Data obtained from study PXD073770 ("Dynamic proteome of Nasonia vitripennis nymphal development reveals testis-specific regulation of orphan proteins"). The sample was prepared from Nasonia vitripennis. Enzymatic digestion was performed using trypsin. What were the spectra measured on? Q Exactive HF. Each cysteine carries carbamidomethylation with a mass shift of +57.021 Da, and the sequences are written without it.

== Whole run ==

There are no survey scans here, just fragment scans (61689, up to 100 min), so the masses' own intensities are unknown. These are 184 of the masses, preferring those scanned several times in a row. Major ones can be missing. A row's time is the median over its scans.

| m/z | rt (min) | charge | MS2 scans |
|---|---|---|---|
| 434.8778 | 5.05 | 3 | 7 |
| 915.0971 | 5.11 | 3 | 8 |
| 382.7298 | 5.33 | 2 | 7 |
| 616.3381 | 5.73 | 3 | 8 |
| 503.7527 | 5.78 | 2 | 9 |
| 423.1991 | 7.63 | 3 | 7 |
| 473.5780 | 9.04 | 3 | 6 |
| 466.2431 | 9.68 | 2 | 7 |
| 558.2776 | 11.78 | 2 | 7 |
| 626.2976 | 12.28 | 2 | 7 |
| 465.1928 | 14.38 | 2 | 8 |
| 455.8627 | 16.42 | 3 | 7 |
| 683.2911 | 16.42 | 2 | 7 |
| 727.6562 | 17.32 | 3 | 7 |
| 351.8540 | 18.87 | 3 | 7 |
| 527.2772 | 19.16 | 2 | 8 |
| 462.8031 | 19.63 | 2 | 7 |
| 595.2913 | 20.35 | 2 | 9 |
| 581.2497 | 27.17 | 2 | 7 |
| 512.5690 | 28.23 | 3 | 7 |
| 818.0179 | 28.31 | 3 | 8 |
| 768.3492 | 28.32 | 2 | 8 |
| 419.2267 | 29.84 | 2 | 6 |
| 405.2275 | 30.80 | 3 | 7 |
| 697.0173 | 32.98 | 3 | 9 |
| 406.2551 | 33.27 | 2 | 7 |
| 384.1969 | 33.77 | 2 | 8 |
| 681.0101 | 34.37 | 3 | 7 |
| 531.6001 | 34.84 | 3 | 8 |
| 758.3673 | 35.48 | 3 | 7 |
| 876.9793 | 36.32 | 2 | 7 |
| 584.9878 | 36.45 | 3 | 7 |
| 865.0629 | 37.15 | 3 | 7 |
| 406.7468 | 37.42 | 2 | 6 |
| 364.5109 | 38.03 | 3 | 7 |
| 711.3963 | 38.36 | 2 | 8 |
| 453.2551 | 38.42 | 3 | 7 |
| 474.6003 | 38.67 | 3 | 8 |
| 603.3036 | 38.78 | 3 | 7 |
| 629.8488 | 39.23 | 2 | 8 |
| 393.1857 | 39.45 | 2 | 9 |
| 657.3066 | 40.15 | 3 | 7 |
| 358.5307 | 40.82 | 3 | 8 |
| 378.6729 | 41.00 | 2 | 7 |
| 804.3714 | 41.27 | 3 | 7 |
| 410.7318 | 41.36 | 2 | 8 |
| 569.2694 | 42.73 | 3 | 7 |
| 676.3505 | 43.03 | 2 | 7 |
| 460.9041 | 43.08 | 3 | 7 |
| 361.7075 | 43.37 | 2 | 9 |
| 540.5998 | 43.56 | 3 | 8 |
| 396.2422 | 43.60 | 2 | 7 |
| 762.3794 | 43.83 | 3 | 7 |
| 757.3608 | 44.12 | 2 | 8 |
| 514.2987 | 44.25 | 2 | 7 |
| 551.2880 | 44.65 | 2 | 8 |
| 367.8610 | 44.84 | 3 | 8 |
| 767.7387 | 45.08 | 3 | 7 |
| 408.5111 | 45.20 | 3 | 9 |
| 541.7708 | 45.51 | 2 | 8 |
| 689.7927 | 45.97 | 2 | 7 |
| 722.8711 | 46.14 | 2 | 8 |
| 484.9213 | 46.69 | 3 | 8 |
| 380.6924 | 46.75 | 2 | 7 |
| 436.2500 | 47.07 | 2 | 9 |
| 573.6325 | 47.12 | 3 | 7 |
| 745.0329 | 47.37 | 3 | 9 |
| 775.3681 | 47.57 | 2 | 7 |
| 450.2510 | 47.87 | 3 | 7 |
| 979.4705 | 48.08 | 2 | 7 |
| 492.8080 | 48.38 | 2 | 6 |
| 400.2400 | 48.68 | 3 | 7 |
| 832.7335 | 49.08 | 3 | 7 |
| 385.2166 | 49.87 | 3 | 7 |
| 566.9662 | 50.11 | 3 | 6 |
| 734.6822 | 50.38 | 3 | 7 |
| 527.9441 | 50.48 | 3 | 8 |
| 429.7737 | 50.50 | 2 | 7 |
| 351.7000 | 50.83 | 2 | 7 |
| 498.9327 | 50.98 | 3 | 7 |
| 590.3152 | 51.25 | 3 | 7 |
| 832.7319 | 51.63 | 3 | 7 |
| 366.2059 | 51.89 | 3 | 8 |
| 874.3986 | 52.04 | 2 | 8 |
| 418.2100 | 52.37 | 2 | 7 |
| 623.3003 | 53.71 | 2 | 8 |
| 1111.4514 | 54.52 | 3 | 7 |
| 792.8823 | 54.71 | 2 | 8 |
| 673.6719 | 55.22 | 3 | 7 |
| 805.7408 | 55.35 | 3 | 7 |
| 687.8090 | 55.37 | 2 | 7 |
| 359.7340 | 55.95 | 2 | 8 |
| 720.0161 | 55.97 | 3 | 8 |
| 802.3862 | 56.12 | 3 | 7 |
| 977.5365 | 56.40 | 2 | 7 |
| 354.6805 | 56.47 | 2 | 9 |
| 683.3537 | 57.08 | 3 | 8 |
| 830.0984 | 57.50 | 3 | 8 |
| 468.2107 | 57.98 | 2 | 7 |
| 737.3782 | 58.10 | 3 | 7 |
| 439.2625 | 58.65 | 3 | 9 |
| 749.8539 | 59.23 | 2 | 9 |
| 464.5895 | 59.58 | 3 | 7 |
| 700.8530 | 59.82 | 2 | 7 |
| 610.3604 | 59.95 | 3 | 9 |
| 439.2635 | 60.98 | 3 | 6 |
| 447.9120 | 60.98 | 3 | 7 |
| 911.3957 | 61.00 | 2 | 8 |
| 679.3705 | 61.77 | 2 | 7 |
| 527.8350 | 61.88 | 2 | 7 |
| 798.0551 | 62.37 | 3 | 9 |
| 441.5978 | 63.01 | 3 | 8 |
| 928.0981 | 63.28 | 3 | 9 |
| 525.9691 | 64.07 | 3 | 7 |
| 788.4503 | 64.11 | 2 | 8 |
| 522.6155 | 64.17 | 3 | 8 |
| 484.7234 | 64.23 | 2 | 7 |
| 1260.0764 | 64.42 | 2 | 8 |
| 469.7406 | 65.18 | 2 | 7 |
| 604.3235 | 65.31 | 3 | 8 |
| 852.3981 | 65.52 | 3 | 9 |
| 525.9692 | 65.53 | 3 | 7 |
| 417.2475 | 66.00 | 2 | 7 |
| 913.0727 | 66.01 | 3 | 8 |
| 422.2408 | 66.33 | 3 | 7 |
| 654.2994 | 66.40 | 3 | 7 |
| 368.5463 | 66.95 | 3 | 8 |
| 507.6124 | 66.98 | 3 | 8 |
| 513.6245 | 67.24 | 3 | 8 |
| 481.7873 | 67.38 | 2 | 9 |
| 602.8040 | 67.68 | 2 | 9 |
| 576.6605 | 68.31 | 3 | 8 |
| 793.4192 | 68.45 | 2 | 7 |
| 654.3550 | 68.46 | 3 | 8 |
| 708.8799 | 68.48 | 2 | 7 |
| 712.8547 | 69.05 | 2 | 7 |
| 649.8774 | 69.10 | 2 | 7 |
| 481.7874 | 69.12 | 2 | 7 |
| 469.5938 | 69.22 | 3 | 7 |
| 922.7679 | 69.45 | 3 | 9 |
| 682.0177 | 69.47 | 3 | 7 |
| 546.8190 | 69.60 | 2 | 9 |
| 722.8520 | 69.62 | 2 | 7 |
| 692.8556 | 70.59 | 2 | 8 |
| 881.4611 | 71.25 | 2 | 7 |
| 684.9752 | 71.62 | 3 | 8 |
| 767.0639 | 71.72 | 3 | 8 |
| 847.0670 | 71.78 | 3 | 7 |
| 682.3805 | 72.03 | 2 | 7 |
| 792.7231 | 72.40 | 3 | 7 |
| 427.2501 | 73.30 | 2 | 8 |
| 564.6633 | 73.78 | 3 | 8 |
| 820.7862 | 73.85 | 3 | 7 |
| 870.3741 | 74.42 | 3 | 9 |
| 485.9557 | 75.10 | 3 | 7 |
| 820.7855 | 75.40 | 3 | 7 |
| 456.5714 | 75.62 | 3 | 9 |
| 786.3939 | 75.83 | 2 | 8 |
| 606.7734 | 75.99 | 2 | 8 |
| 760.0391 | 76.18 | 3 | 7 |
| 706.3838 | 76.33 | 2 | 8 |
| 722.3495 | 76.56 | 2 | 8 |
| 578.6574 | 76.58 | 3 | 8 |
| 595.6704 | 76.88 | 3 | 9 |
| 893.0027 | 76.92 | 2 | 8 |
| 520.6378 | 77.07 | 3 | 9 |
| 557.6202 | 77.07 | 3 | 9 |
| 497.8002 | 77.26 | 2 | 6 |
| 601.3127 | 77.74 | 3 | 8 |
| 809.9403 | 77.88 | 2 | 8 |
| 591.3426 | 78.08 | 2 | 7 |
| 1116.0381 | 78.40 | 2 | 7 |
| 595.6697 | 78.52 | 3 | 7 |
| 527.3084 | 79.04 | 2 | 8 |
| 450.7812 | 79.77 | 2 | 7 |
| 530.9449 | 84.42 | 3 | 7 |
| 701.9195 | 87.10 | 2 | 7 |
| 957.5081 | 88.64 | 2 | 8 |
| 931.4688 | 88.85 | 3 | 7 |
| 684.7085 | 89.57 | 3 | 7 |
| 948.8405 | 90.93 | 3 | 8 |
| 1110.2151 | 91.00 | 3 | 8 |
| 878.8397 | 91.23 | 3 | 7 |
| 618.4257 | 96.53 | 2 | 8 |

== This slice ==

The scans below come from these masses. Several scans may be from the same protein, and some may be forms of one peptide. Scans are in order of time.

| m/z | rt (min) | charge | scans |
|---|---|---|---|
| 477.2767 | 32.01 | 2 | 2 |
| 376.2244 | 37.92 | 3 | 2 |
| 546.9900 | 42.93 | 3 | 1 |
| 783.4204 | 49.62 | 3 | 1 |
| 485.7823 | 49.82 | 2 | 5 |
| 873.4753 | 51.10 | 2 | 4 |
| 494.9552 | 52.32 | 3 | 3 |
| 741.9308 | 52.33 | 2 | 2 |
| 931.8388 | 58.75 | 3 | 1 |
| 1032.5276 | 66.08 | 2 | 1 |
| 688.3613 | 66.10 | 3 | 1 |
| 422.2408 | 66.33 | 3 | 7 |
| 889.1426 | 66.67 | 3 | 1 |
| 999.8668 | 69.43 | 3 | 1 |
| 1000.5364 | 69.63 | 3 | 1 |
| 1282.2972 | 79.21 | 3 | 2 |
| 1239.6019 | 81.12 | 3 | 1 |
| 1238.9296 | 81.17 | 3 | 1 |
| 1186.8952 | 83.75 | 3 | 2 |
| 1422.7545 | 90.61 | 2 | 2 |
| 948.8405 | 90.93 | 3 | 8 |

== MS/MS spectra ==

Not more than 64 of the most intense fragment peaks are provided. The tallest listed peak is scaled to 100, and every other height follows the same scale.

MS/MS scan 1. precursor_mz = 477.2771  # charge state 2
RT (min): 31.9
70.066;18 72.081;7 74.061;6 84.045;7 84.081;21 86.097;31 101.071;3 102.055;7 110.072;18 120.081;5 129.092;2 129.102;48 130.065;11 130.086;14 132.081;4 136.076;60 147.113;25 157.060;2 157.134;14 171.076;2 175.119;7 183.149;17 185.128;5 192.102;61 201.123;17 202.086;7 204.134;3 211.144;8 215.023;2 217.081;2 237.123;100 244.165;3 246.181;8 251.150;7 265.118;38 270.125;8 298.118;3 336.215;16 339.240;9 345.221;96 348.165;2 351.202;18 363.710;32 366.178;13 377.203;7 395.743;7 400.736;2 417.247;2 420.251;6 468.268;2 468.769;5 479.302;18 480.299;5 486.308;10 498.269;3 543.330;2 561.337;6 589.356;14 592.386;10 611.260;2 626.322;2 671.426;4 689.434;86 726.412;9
Annotated peaks: y1 147.113; y2 204.134; y3 351.202; y4 479.302; y5 592.386; y6 689.434; y6^2 345.221; y7^2 395.743; b2 265.118; y1-18 129.102; y1-17 130.086; a2 237.123; precursor-18^2 468.268; int(PI-28) 183.149; int(PI) 211.144; int(PIK) 339.240; int(PIKF) 486.308; int(PIKFG) 543.330; Imm-P 70.066; Imm-T 74.061; Imm-K-17 84.081; Imm-L/I 86.097; Imm-F 120.081; Imm-Y 136.076
Hits:
* YTPIKFGK	0.99
From: Apolipophorins (100120378, A0A7M7G5E8)

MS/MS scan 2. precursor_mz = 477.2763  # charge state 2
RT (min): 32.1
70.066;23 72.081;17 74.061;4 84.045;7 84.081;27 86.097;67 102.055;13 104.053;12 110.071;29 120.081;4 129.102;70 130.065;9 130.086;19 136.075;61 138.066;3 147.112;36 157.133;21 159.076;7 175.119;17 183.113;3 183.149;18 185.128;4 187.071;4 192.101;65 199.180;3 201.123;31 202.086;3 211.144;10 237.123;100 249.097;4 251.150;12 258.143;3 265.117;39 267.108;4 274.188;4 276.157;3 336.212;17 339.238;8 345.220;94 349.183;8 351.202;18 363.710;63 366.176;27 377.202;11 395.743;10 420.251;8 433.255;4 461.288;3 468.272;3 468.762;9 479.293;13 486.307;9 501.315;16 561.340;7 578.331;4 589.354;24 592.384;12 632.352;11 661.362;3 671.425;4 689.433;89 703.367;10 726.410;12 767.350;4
The same precursor as scan 1 and at about the same time. Recurring here: scan 1's b2, y1, y3, y4, y5, y6, y6^2 and y7^2.
Annotated peaks: y1 147.112; y3 351.202; y4 479.293; y5 592.384; y6 689.433; y6^2 345.220; y7^2 395.743; b2 265.117; y1-18 129.102; y1-17 130.086; y4-18 461.288; a2 237.123; precursor-18^2 468.272; precursor-17^2 468.762; int(PI-28) 183.149; int(PI) 211.144; int(PIK) 339.238; int(PIKF) 486.307; Imm-P 70.066; Imm-T 74.061; Imm-K-17 84.081; Imm-L/I 86.097; Imm-F 120.081; Imm-Y 136.075
Hits:
* YTPIKFGK	0.99
From: Apolipophorins (100120378, A0A7M7G5E8)

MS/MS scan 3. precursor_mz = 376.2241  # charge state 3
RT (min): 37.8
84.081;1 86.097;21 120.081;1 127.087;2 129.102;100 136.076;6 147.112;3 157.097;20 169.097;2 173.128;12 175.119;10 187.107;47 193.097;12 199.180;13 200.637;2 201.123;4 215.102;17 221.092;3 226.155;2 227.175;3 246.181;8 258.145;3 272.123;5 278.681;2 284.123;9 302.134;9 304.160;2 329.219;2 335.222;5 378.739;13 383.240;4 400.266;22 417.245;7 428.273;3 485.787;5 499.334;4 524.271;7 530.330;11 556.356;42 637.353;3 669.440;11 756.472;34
Annotated peaks: y1 175.119; y3 400.266; y3^2 200.637; y4 499.334; y5 556.356; y5^2 278.681; y6 669.440; y6^2 335.222; y7 756.472; y7^2 378.739; y8^2 428.273; y9^2 485.787; b2 157.097; b3 272.123; y3-17 383.240; a2 129.102; int(VS-18) 169.097; int(SL-28) 173.128; int(VS) 187.107; int(SL) 201.123; int(VD) 215.102; int(PK) 226.155; int(SLG) 258.145; int(DVS-18) 284.123; int(DVS) 302.134; Imm-K-17 84.081; Imm-L/I 86.097
Hits:
* GVDVSLGVPKR	0.99
From: Apolipophorins (100120378, A0A7M7G5E8)

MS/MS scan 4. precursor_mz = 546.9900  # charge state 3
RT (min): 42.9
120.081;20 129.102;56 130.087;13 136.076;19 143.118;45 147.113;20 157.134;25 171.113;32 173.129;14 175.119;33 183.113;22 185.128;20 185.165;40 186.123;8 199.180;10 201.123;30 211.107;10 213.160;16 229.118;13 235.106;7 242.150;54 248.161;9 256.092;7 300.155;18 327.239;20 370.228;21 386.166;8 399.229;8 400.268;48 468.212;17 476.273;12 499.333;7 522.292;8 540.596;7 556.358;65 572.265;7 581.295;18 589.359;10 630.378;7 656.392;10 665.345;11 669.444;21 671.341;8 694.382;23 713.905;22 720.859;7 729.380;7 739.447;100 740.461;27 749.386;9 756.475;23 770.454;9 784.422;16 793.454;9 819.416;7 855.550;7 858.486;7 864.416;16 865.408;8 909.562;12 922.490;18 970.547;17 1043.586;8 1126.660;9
Relative to scan 3, this peptide measures about 512.30 Da heavier. The peaks in common include that scan's y1, y3, y4, y5, y6 and y7. Moved by the same mass: scan 3's b3 to 784.422 (b8 here).
Annotated peaks: y1 175.119; y3 400.268; y4 499.333; y5 556.358; y6 669.444; y7 756.475; y8 855.550; y11 1126.660; y13^2 656.392; y14^2 713.905; y14^3 476.273; y15^2 770.454; b2 213.160; b8 784.422; y7-17 739.447; y7-17^2 370.228; a2 185.165
Hits:
* VLDGKGVDVSLGVPKR	0.99
From: Apolipophorins (100120378, A0A7M7G5E8)
Apparently also in the isolation window: AVEVLISM(ox)SK, charge 2, m/z 546.80; its peaks: y1 147.113; b2 171.113; b3 300.155; y4 468.212; y5 581.295; y6 694.382; y7 793.454; y8 922.490

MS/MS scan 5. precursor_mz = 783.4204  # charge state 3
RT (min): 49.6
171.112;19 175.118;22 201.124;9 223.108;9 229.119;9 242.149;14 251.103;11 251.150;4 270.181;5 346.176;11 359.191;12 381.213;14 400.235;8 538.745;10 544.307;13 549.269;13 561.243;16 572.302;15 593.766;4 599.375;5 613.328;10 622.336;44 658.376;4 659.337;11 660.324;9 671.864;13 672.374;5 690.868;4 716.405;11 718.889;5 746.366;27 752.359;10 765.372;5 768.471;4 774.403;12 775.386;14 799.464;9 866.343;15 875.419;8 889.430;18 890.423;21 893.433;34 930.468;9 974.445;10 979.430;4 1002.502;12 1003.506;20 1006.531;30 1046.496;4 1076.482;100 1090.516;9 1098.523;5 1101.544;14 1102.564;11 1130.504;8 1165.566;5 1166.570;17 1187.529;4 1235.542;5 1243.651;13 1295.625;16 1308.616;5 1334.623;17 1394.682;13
Annotated peaks: y3 359.191; y5 544.307; y6 659.337; y7 746.366; y8 893.433; y9 1006.531; y13 1394.682; b6 768.471; b11 1243.651; b11^2 622.336; b12^2 671.864; y8-18 875.419; b11-18^2 613.328
Hits:
* RKQEIISVSSDVLFSN(deam)GKPDK	0.90
From: Apolipophorins (100120378, A0A7M7G5E8)

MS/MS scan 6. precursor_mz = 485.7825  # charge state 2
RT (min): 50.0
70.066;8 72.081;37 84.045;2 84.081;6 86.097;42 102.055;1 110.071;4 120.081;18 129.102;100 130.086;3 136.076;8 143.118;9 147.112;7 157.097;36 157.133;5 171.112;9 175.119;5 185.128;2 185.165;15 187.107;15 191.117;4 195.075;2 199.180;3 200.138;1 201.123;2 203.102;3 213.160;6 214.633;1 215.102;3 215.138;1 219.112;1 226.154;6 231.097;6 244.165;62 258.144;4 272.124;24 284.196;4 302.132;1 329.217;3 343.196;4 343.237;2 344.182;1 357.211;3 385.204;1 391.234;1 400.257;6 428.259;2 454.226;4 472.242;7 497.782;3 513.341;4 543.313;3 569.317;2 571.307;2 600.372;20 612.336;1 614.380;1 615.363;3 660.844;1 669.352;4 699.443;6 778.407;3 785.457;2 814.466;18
Relative to scan 3, this peptide measures about 156.10 Da lighter. Recurring here: scan 3's b2 and b3. Shifted by that mass: that scan's y3 to 244.165 (y2 here), y4 to 343.237 (y3 here), y5 to 400.257 (y4 here), y6 to 513.341 (y5 here), y7 to 600.372 (y6 here).
Annotated peaks: y1 147.112; y2 244.165; y3 343.237; y4 400.257; y5 513.341; y6 600.372; y7 699.443; y8 814.466; b2 157.097; b3 272.124; b6 571.307; y1-17 130.086; y2-18 226.154; a2 129.102; a6 543.313; int(LG-28) 143.118; int(LG) 171.112; int(VS) 187.107; int(SL) 201.123; int(VD) 215.102; int(SLG) 258.144; int(DVS) 302.132; int(VSLG) 357.211; Imm-P 70.066; Imm-V 72.081; Imm-K-17 84.081; Imm-L/I 86.097
Hits:
* GVDVSLGVPK	0.99
From: Apolipophorins (100120378, A0A7M7G5E8)

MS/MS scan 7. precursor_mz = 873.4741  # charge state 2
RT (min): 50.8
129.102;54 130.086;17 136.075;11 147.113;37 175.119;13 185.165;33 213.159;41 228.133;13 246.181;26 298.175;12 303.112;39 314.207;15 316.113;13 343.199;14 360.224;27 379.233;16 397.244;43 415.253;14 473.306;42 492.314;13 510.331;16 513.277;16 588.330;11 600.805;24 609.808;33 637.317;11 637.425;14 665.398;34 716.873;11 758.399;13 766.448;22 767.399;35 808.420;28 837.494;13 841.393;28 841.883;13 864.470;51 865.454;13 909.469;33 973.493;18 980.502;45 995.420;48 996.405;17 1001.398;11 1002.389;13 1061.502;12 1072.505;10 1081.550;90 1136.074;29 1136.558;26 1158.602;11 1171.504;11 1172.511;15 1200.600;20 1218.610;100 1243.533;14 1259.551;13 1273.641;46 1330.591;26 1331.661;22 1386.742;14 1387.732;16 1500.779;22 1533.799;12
Annotated peaks: y1 147.113; y2 246.181; y3 360.224; y4 473.306; y5 588.330; y7 808.420; y8 909.469; y9 980.502; y10 1081.550; y11 1218.610; y11^2 609.808; y13^2 716.873; y14 1533.799; y14^2 767.399; b2 213.159; b3 314.207; b4 415.253; b6 665.398; b7 766.448; b11 1158.602; b12 1273.641; b12^2 637.317; b14 1500.779; y1-18 129.102; y1-17 130.086; y3-17 343.199; y11-18 1200.600; y11-18^2 600.805; y14-18^2 758.399; b4-18 397.244; b5-18 510.331; a2 185.165; precursor-18^2 864.470; int(LN) 228.133; Imm-Y 136.075
Hits:
* LVTTLHTATGYDLNVK	0.99
From: Apolipophorins (100120378, A0A7M7G5E8)

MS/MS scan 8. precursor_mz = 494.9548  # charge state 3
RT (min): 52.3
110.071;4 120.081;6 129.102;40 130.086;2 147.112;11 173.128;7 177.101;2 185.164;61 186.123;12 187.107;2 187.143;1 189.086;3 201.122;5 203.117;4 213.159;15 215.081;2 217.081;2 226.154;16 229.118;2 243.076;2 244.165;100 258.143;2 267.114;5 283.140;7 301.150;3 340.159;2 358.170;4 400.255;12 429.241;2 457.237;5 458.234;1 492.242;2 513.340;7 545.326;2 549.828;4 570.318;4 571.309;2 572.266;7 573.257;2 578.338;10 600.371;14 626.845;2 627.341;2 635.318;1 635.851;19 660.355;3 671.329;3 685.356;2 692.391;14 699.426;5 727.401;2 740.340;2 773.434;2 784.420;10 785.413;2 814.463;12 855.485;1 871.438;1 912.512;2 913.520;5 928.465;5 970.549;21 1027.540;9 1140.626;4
Against scan 4, this peptide measures about 156.11 Da lighter. The peaks in common include scan 4's b2 and b8. Moved by the same mass: that scan's y3 to 244.165 (y2 here), y5 to 400.255 (y4 here), y6 to 513.340 (y5 here), y7 to 600.371 (y6 here), y11 to 970.549 (y10 here).
Annotated peaks: y1 147.112; y2 244.165; y4 400.255; y5 513.340; y6 600.371; y8 814.463; y9 913.520; y10 970.549; y11^2 549.828; y12^2 578.338; y13^2 635.851; y14^2 692.391; b2 213.159; b6 570.318; b8 784.420; b12 1140.626; y1-18 129.102; y1-17 130.086; y2-18 226.154; y13-18^2 626.845; y13-17^2 627.341; b14-17^2 660.355; a2 185.164; int(SL-28) 173.128; int(GK) 186.123; int(VS) 187.107; int(SL) 201.122; int(LD) 229.118; int(SLG) 258.143; int(DGK) 301.150; int(DGKG) 358.170
Hits:
* VLDGKGVDVSLGVPK	0.99
From: Apolipophorins (100120378, A0A7M7G5E8)

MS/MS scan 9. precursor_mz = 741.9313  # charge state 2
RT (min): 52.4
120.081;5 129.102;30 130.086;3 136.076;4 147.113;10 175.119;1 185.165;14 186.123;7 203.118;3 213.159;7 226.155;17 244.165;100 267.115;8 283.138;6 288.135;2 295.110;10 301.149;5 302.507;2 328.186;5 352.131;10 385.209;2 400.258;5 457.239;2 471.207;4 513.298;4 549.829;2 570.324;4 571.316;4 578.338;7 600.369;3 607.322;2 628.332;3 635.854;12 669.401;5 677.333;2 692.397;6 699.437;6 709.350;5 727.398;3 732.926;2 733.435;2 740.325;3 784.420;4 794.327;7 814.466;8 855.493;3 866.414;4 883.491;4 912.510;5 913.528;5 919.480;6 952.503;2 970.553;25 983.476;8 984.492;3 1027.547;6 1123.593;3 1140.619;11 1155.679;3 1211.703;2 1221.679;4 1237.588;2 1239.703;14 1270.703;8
The same neutral mass as scan 8, in a different charge state and at about the same time. Shared peaks include that scan's y6, y8, y9, y10, y11^2, y12^2, y13^2 and y14^2.
Annotated peaks: y1 147.113; y2 244.165; y4 400.258; y6 600.369; y7 699.437; y8 814.466; y9 913.528; y10 970.553; y11^2 549.829; y12 1155.679; y12^2 578.338; y13 1270.703; y13^2 635.854; y14^2 692.397; b2 213.159; b3 328.186; b4 385.209; b5 513.298; b6 570.324; b7 669.401; b8 784.420; b9 883.491; b12 1140.619; b13 1239.703; y1-18 129.102; y1-17 130.086; y2-18 226.155; b10-18 952.503; b12-17 1123.593; b13-18 1221.679; a2 185.165; a9 855.493; a13 1211.703; precursor-18^2 732.926; int(GK) 186.123; int(DGK) 301.149
Hits:
* VLDGKGVDVSLGVPK	0.99
From: Apolipophorins (100120378, A0A7M7G5E8)

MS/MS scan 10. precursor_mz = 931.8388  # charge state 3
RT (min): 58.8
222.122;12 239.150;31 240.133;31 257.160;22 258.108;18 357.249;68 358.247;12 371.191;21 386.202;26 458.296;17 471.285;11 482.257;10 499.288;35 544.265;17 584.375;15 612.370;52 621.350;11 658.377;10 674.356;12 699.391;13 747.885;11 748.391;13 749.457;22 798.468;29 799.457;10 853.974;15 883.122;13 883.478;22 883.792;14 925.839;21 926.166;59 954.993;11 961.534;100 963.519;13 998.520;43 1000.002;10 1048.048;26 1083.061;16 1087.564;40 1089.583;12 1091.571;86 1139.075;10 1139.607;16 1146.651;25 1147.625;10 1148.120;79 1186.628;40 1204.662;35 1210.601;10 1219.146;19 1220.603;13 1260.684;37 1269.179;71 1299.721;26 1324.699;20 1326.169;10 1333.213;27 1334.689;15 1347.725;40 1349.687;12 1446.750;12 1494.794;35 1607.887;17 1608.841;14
Annotated peaks: y3 357.249; y4 458.296; y5 621.350; y6 749.457; y8 961.534; y10 1146.651; y11 1260.684; y12 1347.725; y12^2 674.356; y13 1494.794; y14 1607.887; y15^2 853.974; y17^2 954.993; y18^2 998.520; y19^2 1048.048; y20^2 1091.571; y21^2 1148.120; y22^2 1204.662; y23^2 1269.179; y24^2 1333.213; b2 257.160; b3 386.202; b4 499.288; b5 612.370; b6 699.391; b7 798.468; b10 1087.564; b11 1186.628; b12 1299.721; b22^2 1219.146; y20-17^2 1083.061; y21-17^2 1139.607; y24-17^2 1324.699; b2-18 239.150; b2-17 240.133; b4-17 482.257; b22-17^2 1210.601; a5 584.375; precursor-18^3 925.839; precursor-17^3 926.166; int(QE) 258.108; int(QEI) 371.191
Hits:
* KQEIISVSSDVLFSNGKPDKYTPIK	0.99
From: Apolipophorins (100120378, A0A7M7G5E8)

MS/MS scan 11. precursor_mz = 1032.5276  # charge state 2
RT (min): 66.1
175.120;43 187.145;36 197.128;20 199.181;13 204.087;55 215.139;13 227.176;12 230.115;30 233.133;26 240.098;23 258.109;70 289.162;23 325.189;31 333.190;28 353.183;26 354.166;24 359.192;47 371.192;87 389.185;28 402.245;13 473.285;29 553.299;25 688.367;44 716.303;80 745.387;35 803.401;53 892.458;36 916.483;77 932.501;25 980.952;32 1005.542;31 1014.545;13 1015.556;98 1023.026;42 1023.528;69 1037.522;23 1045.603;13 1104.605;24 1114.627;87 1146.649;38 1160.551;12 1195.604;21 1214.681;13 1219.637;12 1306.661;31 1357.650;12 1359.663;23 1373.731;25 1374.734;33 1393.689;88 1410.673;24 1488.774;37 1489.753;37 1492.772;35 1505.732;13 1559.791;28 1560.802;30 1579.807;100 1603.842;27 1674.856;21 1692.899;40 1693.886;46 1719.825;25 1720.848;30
Annotated peaks: y3 359.192; y7 745.387; y8 892.458; y9 1005.542; y10 1104.605; y11 1219.637; y12 1306.661; y13 1393.689; y14 1492.772; y15 1579.807; y16 1692.899; b2 258.109; b3 371.192; y16-18 1674.856; b2-18 240.098; b3-18 353.183; b3-17 354.166; b5-18 553.299; a2 230.115; precursor-18^2 1023.026; precursor-17^2 1023.528
Hits:
* QEIISVSSDVLFSNGKPDK via the M+1 peak	0.90
From: Apolipophorins (100120378, A0A7M7G5E8)

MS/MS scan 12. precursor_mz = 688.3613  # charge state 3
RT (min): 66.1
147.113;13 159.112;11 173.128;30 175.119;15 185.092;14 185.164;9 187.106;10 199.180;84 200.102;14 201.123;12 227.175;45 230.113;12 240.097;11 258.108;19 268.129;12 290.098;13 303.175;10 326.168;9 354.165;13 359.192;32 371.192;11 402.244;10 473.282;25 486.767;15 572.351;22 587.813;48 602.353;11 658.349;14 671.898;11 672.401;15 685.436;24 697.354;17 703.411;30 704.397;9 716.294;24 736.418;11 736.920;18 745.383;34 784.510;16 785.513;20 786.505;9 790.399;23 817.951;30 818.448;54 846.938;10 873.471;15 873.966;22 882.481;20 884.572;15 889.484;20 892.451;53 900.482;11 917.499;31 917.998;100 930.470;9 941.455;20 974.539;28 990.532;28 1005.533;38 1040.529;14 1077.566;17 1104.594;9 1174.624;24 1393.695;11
Annotated peaks: y1 147.113; y3 359.192; y6 658.349; y7 745.383; y8 892.451; y9 1005.533; y10 1104.594; y13 1393.695; y13^2 697.354; y15^2 790.399; y16^2 846.938; b2 258.108; b3 371.192; b2-18 240.097; b3-17 354.165; b9-18 941.455; b10-18 1040.529; a2 230.113; int(SSD) 290.098
Hits:
* QEIISVSSDVLFSNGKPDK	0.99
From: Apolipophorins (100120378, A0A7M7G5E8)
Apparently also in the isolation window: ILAQYEGSGEKVVLVAVAGR, charge 3, m/z 687.06; its peaks: y1 175.119; b2 227.175; y3 303.175; y4 402.244; y5 473.282; y6 572.351; y7 685.436

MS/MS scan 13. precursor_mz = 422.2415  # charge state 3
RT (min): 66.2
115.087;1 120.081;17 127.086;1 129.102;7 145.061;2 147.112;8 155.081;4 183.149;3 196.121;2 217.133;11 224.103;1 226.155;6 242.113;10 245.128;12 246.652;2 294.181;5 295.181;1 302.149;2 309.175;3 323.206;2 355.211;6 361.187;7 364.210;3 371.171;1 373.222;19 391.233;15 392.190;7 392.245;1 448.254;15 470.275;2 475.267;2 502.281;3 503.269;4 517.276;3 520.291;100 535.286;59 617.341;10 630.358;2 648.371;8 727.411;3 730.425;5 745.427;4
Annotated peaks: y1 147.112; y2 294.181; y3 391.233; y3^2 196.121; y4 448.254; y5 535.286; y6 648.371; y7 745.427; b2 226.155; b3 373.222; b4 520.291; b5 617.341; b5^2 309.175; b6 730.425; y1-18 129.102; y5-18 517.276; y6-18 630.358; y7-18 727.411; y7-18^2 364.210; b3-18 355.211; b4-18 502.281; b4-17 503.269; int(GP-28) 127.086; int(SG) 145.061; int(GP) 155.081; int(PF-28) 217.133; int(SGP-18) 224.103; int(SGP) 242.113; int(PF) 245.128; int(GPF) 302.149; Imm-F 120.081
Hits:
* KPFFPLSGPFK	0.99
From: Apolipophorins (100120378, A0A7M7G5E8)

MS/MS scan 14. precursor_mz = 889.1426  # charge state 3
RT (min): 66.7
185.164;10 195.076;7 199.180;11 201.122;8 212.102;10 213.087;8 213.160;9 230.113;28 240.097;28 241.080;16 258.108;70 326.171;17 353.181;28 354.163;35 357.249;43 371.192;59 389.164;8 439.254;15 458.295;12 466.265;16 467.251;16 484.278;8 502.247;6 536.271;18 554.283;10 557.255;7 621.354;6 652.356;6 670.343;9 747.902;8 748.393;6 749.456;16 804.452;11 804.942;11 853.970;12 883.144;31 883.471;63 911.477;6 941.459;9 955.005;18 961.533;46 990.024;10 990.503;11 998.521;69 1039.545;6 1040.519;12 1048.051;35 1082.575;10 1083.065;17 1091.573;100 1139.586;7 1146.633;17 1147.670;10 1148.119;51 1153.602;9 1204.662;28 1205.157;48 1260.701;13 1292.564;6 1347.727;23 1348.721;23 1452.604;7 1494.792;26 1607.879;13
Against scan 10, this peptide measures about 128.09 Da lighter. Shared peaks include scan 10's y14, y15^2, y17^2, y18^2, y19^2, y20^2, y21^2 and y22^2. Moved by the same mass: scan 10's b3 to 258.108 (b2 here), b4 to 371.192 (b3 here), b5 to 484.278 (b4 here).
Annotated peaks: y3 357.249; y4 458.295; y5 621.354; y6 749.456; y8 961.533; y10 1146.633; y11 1260.701; y12 1347.727; y13 1494.792; y13^2 747.902; y14 1607.879; y14^2 804.452; y15^2 853.970; y16^2 911.477; y17^2 955.005; y18^2 998.521; y19^2 1048.051; y20^2 1091.573; y21^2 1148.119; y22^2 1204.662; b2 258.108; b3 371.192; b4 484.278; y18-17^2 990.024; y19-17^2 1039.545; y20-18^2 1082.575; y20-17^2 1083.065; y21-17^2 1139.586; b2-18 240.097; b2-17 241.080; b3-18 353.181; b3-17 354.163; b4-18 466.265; b4-17 467.251; b5-17 554.283; b6-18 652.356; b9-18 941.459; b10-18 1040.519; b11-18 1153.602; a2 230.113; precursor-18^3 883.144; precursor-17^3 883.471; int(VL-28) 185.164; int(IS) 201.122; int(PD) 213.087; int(VL) 213.160; int(VSSD) 389.164; y22^2 13C 1205.157; y12 13C 1348.721
Hits:
* QEIISVSSDVLFSNGKPDKYTPIK	0.99
From: Apolipophorins (100120378, A0A7M7G5E8)

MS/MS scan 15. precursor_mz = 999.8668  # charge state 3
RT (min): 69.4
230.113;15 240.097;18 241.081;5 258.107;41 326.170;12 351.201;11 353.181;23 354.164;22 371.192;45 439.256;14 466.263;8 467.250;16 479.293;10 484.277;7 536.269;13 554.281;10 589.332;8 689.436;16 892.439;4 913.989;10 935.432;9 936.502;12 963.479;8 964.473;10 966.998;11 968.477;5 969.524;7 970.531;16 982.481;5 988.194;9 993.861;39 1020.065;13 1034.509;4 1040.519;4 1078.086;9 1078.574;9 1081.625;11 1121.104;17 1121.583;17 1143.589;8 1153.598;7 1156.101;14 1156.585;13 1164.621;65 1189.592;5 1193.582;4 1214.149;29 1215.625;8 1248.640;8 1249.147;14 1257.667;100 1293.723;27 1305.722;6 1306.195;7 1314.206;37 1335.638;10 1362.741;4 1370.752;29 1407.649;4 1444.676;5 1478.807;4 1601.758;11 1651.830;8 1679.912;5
Relative to scan 14, the neutral mass is about 332.17 Da heavier. Recurring here: scan 14's b2, b3 and b4. Shifted by that mass: that scan's y3 to 689.436 (y6 here), y6 to 1081.625 (y9 here), y8 to 1293.723 (y11 here), y10 to 1478.807 (y13 here), y12 to 1679.912 (y15 here).
Annotated peaks: y3 351.201; y4 479.293; y6 689.436; y9 1081.625; y11 1293.723; y13 1478.807; y15 1679.912; y16^2 913.989; y17^2 970.531; y18^2 1020.065; y20^2 1121.104; y21^2 1164.621; y22^2 1214.149; y23^2 1257.667; y24^2 1314.206; y25^2 1370.752; b2 258.107; b3 371.192; b4 484.277; y8-17 936.502; y21-17^2 1156.101; y23-18^2 1248.640; y23-17^2 1249.147; b2-18 240.097; b2-17 241.081; b3-18 353.181; b3-17 354.164; b4-18 466.263; b4-17 467.250; b5-17 554.281; b10-18 1040.519; b11-18 1153.598; a2 230.113; precursor-18^3 993.861
Hits:
* QEIISVSSDVLFSNGKPDKYTPIKFGK	0.99
From: Apolipophorins (100120378, A0A7M7G5E8)

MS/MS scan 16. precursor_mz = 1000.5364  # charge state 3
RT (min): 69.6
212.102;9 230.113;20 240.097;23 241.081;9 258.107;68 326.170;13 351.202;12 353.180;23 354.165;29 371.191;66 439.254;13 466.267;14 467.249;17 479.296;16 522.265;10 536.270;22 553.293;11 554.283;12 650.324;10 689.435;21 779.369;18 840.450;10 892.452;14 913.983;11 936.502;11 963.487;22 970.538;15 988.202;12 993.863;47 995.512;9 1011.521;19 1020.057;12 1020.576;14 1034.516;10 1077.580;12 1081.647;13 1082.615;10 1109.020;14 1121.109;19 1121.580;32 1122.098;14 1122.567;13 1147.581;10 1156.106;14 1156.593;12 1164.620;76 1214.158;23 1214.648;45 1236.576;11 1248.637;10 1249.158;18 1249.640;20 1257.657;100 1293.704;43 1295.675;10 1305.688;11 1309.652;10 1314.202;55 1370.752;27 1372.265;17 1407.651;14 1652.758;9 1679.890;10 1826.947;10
Annotated peaks: y3 351.202; y4 479.296; y6 689.435; y9 1081.647; y11 1293.704; y15 1679.890; y15^2 840.450; y16 1826.947; y16^2 913.983; y17^2 970.538; y18^2 1020.057; y19^2 1077.580; y20^2 1121.109; y21^2 1164.620; y22^2 1214.158; y23^2 1257.657; y24^2 1314.202; y25^2 1370.752; b2 258.107; b3 371.191; y8-17 936.502; y21-17^2 1156.106; y23-18^2 1248.637; y23-17^2 1249.158; y24-17^2 1305.688; b2-18 240.097; b2-17 241.081; b3-18 353.180; b3-17 354.165; b4-18 466.267; b4-17 467.249; b5-18 553.293; b5-17 554.283; b17-18^2 892.452; a2 230.113; precursor-18^3 993.863
Hits:
* QEIISVSSDVLFSNGKPDKYTPIKFGK via the M+2 peak	0.99
From: Apolipophorins (100120378, A0A7M7G5E8)

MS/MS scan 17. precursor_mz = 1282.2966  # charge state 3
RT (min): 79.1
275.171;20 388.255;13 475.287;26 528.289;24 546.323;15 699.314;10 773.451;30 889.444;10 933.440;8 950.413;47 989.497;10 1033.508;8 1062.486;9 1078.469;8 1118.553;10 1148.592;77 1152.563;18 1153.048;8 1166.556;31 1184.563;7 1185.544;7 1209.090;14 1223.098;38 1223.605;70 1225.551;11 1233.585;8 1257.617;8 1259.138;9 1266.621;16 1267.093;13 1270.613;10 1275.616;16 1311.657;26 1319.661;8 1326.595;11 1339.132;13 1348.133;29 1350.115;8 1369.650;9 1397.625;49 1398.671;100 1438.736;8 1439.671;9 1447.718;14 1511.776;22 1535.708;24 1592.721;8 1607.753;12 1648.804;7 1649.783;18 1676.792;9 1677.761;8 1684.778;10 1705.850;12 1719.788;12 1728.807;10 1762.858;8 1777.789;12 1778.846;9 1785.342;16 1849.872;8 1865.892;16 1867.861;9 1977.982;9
Annotated peaks: y2 275.171; y3 388.255; y4 475.287; y5 546.323; y7 773.451; y10 1148.592; y11 1311.657; y12 1398.671; y13 1511.776; y14 1648.804; y15 1705.850; y16 1865.892; y16^2 933.440; y18^2 1033.508; y20^2 1118.553; y22^2 1223.605; y23^2 1259.138; b4 528.289; b7 950.413; b8 1078.469; b9 1225.551; b10 1326.595; b11 1397.625; b11^2 699.314; b13 1607.753; b15^2 889.444; b17 1977.982; b17^2 989.497; b20^2 1166.556; b21^2 1223.098; b22^2 1266.621; b23^2 1348.133; b26^2 1535.708; b27^2 1592.721; b29^2 1684.778; y26-17^2 1438.736; y29-17^2 1649.783; b22-18^2 1257.617; b23-18^2 1339.132; b30-17^2 1719.788; precursor-18^3 1275.616
Hits:
* KRQDCFDQFTAPLGLTVCGHISYPYDNLASIQK via the M+2 peak	0.99
From: Apolipophorins (100120378, A0A7M7G5E8)

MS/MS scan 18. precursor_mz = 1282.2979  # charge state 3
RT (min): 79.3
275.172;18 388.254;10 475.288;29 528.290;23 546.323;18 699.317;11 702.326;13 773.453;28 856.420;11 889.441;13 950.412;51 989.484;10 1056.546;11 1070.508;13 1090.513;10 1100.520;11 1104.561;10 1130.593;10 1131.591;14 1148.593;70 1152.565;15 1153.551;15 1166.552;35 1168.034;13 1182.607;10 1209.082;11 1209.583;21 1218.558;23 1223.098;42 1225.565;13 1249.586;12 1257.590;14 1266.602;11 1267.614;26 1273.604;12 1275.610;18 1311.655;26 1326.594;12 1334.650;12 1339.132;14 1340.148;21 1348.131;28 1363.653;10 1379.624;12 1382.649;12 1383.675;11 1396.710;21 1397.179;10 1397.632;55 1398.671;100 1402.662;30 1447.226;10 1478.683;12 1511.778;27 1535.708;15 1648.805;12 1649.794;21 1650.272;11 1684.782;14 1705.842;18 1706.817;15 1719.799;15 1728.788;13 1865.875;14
Annotated peaks: y2 275.172; y3 388.254; y4 475.288; y5 546.323; y7 773.453; y10 1148.593; y11 1311.655; y12 1398.671; y13 1511.778; y14 1648.805; y15 1705.842; y16 1865.875; y26^2 1447.226; b4 528.290; b7 950.412; b9 1225.565; b10 1326.594; b11 1397.632; b11^2 699.317; b15^2 889.441; b17^2 989.484; b20^2 1166.552; b21^2 1223.098; b22^2 1266.602; b23^2 1348.131; b26^2 1535.708; b29^2 1684.782; y10-18 1130.593; y29-17^2 1649.794; y30-18^2 1706.817; b11-18 1379.624; b22-18^2 1257.590; b23-18^2 1339.132; b30-17^2 1719.799; precursor-18^3 1275.610; y10-18 13C 1131.591
Hits:
* KRQDCFDQFTAPLGLTVCGHISYPYDNLASIQK via the M+2 peak	0.99
From: Apolipophorins (100120378, A0A7M7G5E8)

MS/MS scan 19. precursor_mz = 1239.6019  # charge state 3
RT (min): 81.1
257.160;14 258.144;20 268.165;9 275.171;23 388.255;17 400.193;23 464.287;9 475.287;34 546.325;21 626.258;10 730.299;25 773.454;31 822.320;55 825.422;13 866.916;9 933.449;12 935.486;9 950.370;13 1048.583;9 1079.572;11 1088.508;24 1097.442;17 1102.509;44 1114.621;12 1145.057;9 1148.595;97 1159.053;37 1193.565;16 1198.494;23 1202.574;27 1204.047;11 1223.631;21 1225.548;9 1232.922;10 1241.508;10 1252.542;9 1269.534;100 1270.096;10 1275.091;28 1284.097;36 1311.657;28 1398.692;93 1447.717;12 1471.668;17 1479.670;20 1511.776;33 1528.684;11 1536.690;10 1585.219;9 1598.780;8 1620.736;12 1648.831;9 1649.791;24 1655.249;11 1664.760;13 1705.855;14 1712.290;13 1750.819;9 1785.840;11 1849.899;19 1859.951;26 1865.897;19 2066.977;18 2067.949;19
Annotated peaks: y2 275.171; y3 388.255; y4 475.287; y5 546.325; y7 773.454; y10 1148.595; y11 1311.657; y12 1398.692; y13 1511.776; y14 1648.831; y15 1705.855; y16 1865.897; y16^2 933.449; y22^2 1223.631; b3 400.193; b6 822.320; b7 950.370; b8 1097.442; b9 1198.494; b10 1269.534; b12 1479.670; b13 1536.690; b14 1649.791; b15 1750.819; b16 1849.899; b19^2 1102.509; b20^2 1159.053; b21^2 1202.574; b22^2 1284.097; b25^2 1471.668; b26^2 1528.684; b27^2 1585.219; b28^2 1620.736; y2-18 257.160; y2-17 258.144; b10-18^2 626.258; b15-18^2 866.916; b21-18^2 1193.565; b22-18^2 1275.091; b29-18^2 1655.249; b30-17^2 1712.290; precursor-18^3 1232.922; int(PLG) 268.165
Hits:
* RQDCFDQFTAPLGLTVCGHISYPYDNLASIQK via the M+2 peak	0.99
From: Apolipophorins (100120378, A0A7M7G5E8)

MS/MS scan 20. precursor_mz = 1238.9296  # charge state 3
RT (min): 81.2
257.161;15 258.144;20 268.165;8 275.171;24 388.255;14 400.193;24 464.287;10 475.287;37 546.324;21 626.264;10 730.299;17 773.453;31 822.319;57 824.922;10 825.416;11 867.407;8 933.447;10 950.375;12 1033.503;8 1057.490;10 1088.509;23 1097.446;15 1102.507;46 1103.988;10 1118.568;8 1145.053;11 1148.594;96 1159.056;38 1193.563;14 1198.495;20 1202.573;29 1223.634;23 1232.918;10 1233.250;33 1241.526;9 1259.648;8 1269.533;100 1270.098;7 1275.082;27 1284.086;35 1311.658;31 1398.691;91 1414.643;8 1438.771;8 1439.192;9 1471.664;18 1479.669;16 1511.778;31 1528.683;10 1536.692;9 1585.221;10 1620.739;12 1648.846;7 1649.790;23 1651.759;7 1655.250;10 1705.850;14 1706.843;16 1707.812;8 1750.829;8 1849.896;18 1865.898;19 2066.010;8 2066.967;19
Annotated peaks: y2 275.171; y3 388.255; y4 475.287; y5 546.324; y7 773.453; y10 1148.594; y11 1311.658; y12 1398.691; y13 1511.778; y14 1648.846; y14^2 824.922; y15 1705.850; y16 1865.898; y16^2 933.447; y18 2066.010; y18^2 1033.503; y20^2 1118.568; y22^2 1223.634; b3 400.193; b6 822.319; b7 950.375; b8 1097.446; b9 1198.495; b10 1269.533; b12 1479.669; b13 1536.692; b14 1649.790; b15 1750.829; b16 1849.896; b18 2066.967; b19^2 1102.507; b20^2 1159.056; b21^2 1202.573; b22^2 1284.086; b25^2 1471.664; b26^2 1528.683; b27^2 1585.221; b28^2 1620.739; y2-18 257.161; y2-17 258.144; b10-18^2 626.264; b15-17^2 867.407; b21-18^2 1193.563; b22-18^2 1275.082; b29-18^2 1655.250; precursor-18^3 1232.918; precursor-17^3 1233.250; int(PLG) 268.165; y14^2 13C 825.416; y15 13C 1706.843
Hits:
* RQDCFDQFTAPLGLTVCGHISYPYDNLASIQK	0.99
From: Apolipophorins (100120378, A0A7M7G5E8)

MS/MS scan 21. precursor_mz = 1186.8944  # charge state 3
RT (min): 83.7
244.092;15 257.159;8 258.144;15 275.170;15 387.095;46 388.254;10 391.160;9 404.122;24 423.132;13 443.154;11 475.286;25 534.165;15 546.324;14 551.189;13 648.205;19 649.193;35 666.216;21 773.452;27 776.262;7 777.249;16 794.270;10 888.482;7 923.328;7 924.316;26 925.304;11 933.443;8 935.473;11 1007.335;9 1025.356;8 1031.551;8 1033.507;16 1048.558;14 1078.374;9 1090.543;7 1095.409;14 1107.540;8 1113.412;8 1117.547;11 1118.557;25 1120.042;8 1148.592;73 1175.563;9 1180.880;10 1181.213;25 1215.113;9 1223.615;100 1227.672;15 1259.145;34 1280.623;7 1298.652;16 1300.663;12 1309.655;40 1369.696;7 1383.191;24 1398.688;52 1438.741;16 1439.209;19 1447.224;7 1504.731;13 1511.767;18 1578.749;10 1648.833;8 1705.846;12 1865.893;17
Against scan 20, this peptide measures about 156.11 Da lighter. The peaks in common include scan 20's y13, y14, y15, y16, y16^2, y18^2, y20^2 and y22^2. Shifted by that mass: that scan's b3 to 244.092 (b2 here), b6 to 666.216 (b5 here), b7 to 794.270 (b6 here).
Annotated peaks: y2 275.170; y3 388.254; y4 475.286; y5 546.324; y7 773.452; y8 888.482; y10 1148.592; y12 1398.688; y13 1511.767; y14 1648.833; y15 1705.846; y16 1865.893; y16^2 933.443; y18^2 1033.507; y20^2 1118.557; y22^2 1223.615; y23^2 1259.145; y24^2 1309.655; y25^2 1383.191; y26^2 1447.224; y27^2 1504.731; b2 244.092; b3 404.122; b4 551.189; b5 666.216; b6 794.270; y2-18 257.159; y2-17 258.144; y22-17^2 1215.113; y24-18^2 1300.663; b3-17 387.095; b4-17 534.165; b5-18 648.205; b5-17 649.193; b6-18 776.262; b6-17 777.249; b7-18 923.328; b7-17 924.316; b8-17 1025.356; b9-18 1095.409; precursor-18^3 1180.880; precursor-17^3 1181.213; int(FDQ) 391.160; int(DCF) 423.132
Hits:
* QDCFDQFTAPLGLTVCGHISYPYDNLASIQK	0.99
From: Apolipophorins (100120378, A0A7M7G5E8)

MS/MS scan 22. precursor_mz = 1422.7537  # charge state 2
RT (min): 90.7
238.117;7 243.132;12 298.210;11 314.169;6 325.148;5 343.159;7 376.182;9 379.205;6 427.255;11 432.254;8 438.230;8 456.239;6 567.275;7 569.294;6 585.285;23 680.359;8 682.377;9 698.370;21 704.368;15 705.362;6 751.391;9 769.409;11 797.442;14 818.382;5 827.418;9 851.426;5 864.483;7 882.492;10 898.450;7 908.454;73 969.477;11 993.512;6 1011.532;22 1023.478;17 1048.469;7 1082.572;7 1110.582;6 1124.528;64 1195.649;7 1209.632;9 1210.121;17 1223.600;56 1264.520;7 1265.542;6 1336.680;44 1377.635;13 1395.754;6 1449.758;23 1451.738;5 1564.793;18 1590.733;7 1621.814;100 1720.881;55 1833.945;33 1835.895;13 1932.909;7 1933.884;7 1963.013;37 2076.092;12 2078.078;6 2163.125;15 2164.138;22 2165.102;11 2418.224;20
Annotated peaks: y4 432.254; y7 704.368; y8 851.426; y9 908.454; y10 1023.478; y11 1124.528; y12 1223.600; y13 1336.680; y14 1449.758; y15 1564.793; y16 1621.814; y17 1720.881; y18 1833.945; y19 1963.013; y20 2076.092; y21 2163.125; y24 2418.224; y24^2 1209.632; b3 298.210; b4 427.255; b7 682.377; b8 769.409; b9 882.492; b10 1011.532; b14 1395.754; b8-18 751.391; b9-18 864.483; b10-18 993.512; int(LE) 243.132; int(ALE) 314.169; int(PSAS) 343.159; int(PSASIE) 585.285; y21 13C 2164.138
Hits:
* IALEPSASIEIVGDIIVTDGFGSQSGIR	0.99
From: Apolipophorins (100120378, A0A7M7G5E8)

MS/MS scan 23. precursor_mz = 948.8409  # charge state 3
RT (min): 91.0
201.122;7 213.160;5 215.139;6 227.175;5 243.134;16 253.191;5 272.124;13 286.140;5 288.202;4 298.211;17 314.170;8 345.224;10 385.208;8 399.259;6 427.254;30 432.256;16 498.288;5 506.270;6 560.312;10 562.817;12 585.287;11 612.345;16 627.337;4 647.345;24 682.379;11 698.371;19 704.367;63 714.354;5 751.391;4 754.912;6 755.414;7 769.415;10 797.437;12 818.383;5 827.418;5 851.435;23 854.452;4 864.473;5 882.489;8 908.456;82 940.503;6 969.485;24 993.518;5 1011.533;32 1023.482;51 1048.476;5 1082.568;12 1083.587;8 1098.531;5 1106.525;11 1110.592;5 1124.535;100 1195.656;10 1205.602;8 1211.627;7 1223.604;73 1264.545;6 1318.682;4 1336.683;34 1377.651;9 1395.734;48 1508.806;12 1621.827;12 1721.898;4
The same neutral mass as scan 22, at another charge and at about the same time. The peaks in common include that scan's y7, y8, y9, y10, y11, y12, y13 and y16.
Annotated peaks: y2 288.202; y3 345.224; y4 432.256; y5 560.312; y6 647.345; y7 704.367; y8 851.435; y9 908.456; y10 1023.482; y11 1124.535; y12 1223.604; y13 1336.683; y16 1621.827; b3 298.211; b4 427.254; b7 682.379; b9 882.489; b10 1011.533; b14 1395.734; b15 1508.806; y11-18 1106.525; y13-18 1318.682; b8-18 751.391; b9-18 864.473; b10-18 993.518; a4 399.259; int(SI) 201.122; int(IV) 213.160; int(LE-28) 215.139; int(II) 227.175; int(LE) 243.134; int(VGD) 272.124; int(GDI) 286.140; int(ALE) 314.170; int(IVGD) 385.208; int(PSASIE) 585.287
Hits:
* IALEPSASIEIVGDIIVTDGFGSQSGIR	0.99
From: Apolipophorins (100120378, A0A7M7G5E8)

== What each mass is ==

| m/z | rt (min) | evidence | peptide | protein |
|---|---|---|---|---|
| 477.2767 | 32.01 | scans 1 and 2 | YTPIKFGK | Apolipophorins (A0A7M7G5E8) |
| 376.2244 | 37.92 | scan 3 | GVDVSLGVPKR | Apolipophorins (A0A7M7G5E8) |
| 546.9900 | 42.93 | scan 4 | VLDGKGVDVSLGVPKR | Apolipophorins (A0A7M7G5E8) |
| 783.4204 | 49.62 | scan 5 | RKQEIISVSSDVLFSN(deam)GKPDK | Apolipophorins (A0A7M7G5E8) |
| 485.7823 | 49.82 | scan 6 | GVDVSLGVPK | Apolipophorins (A0A7M7G5E8) |
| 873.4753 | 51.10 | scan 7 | LVTTLHTATGYDLNVK | Apolipophorins (A0A7M7G5E8) |
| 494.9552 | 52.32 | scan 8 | VLDGKGVDVSLGVPK | Apolipophorins (A0A7M7G5E8) |
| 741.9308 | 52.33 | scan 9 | VLDGKGVDVSLGVPK | Apolipophorins (A0A7M7G5E8) |
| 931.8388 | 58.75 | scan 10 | KQEIISVSSDVLFSNGKPDKYTPIK | Apolipophorins (A0A7M7G5E8) |
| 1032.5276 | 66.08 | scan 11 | QEIISVSSDVLFSNGKPDK via the M+1 peak | Apolipophorins (A0A7M7G5E8) |
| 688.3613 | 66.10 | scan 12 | QEIISVSSDVLFSNGKPDK | Apolipophorins (A0A7M7G5E8) |
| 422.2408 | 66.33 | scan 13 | KPFFPLSGPFK | Apolipophorins (A0A7M7G5E8) |
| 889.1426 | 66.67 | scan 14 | QEIISVSSDVLFSNGKPDKYTPIK | Apolipophorins (A0A7M7G5E8) |
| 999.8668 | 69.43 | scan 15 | QEIISVSSDVLFSNGKPDKYTPIKFGK | Apolipophorins (A0A7M7G5E8) |
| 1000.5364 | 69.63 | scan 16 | QEIISVSSDVLFSNGKPDKYTPIKFGK via the M+2 peak | Apolipophorins (A0A7M7G5E8) |
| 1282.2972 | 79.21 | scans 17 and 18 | KRQDCFDQFTAPLGLTVCGHISYPYDNLASIQK via the M+2 peak | Apolipophorins (A0A7M7G5E8) |
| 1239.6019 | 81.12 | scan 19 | RQDCFDQFTAPLGLTVCGHISYPYDNLASIQK via the M+2 peak | Apolipophorins (A0A7M7G5E8) |
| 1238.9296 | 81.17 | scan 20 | RQDCFDQFTAPLGLTVCGHISYPYDNLASIQK | Apolipophorins (A0A7M7G5E8) |
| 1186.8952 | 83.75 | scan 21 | QDCFDQFTAPLGLTVCGHISYPYDNLASIQK | Apolipophorins (A0A7M7G5E8) |
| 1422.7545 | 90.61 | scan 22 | IALEPSASIEIVGDIIVTDGFGSQSGIR | Apolipophorins (A0A7M7G5E8) |
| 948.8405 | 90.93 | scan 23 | IALEPSASIEIVGDIIVTDGFGSQSGIR | Apolipophorins (A0A7M7G5E8) |

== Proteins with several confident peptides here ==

- Scans 1, 2, 3, 4, 5, 6, 7, 8, 9, 10, 11, 12, 13, 14, 15, 16, 17, 18, 19, 20, 21, 22 and 23: 16 peptides of Apolipophorins (100120378, A0A7M7G5E8). These scans cover residues 850-937 and 940-983 of its 3385 residues.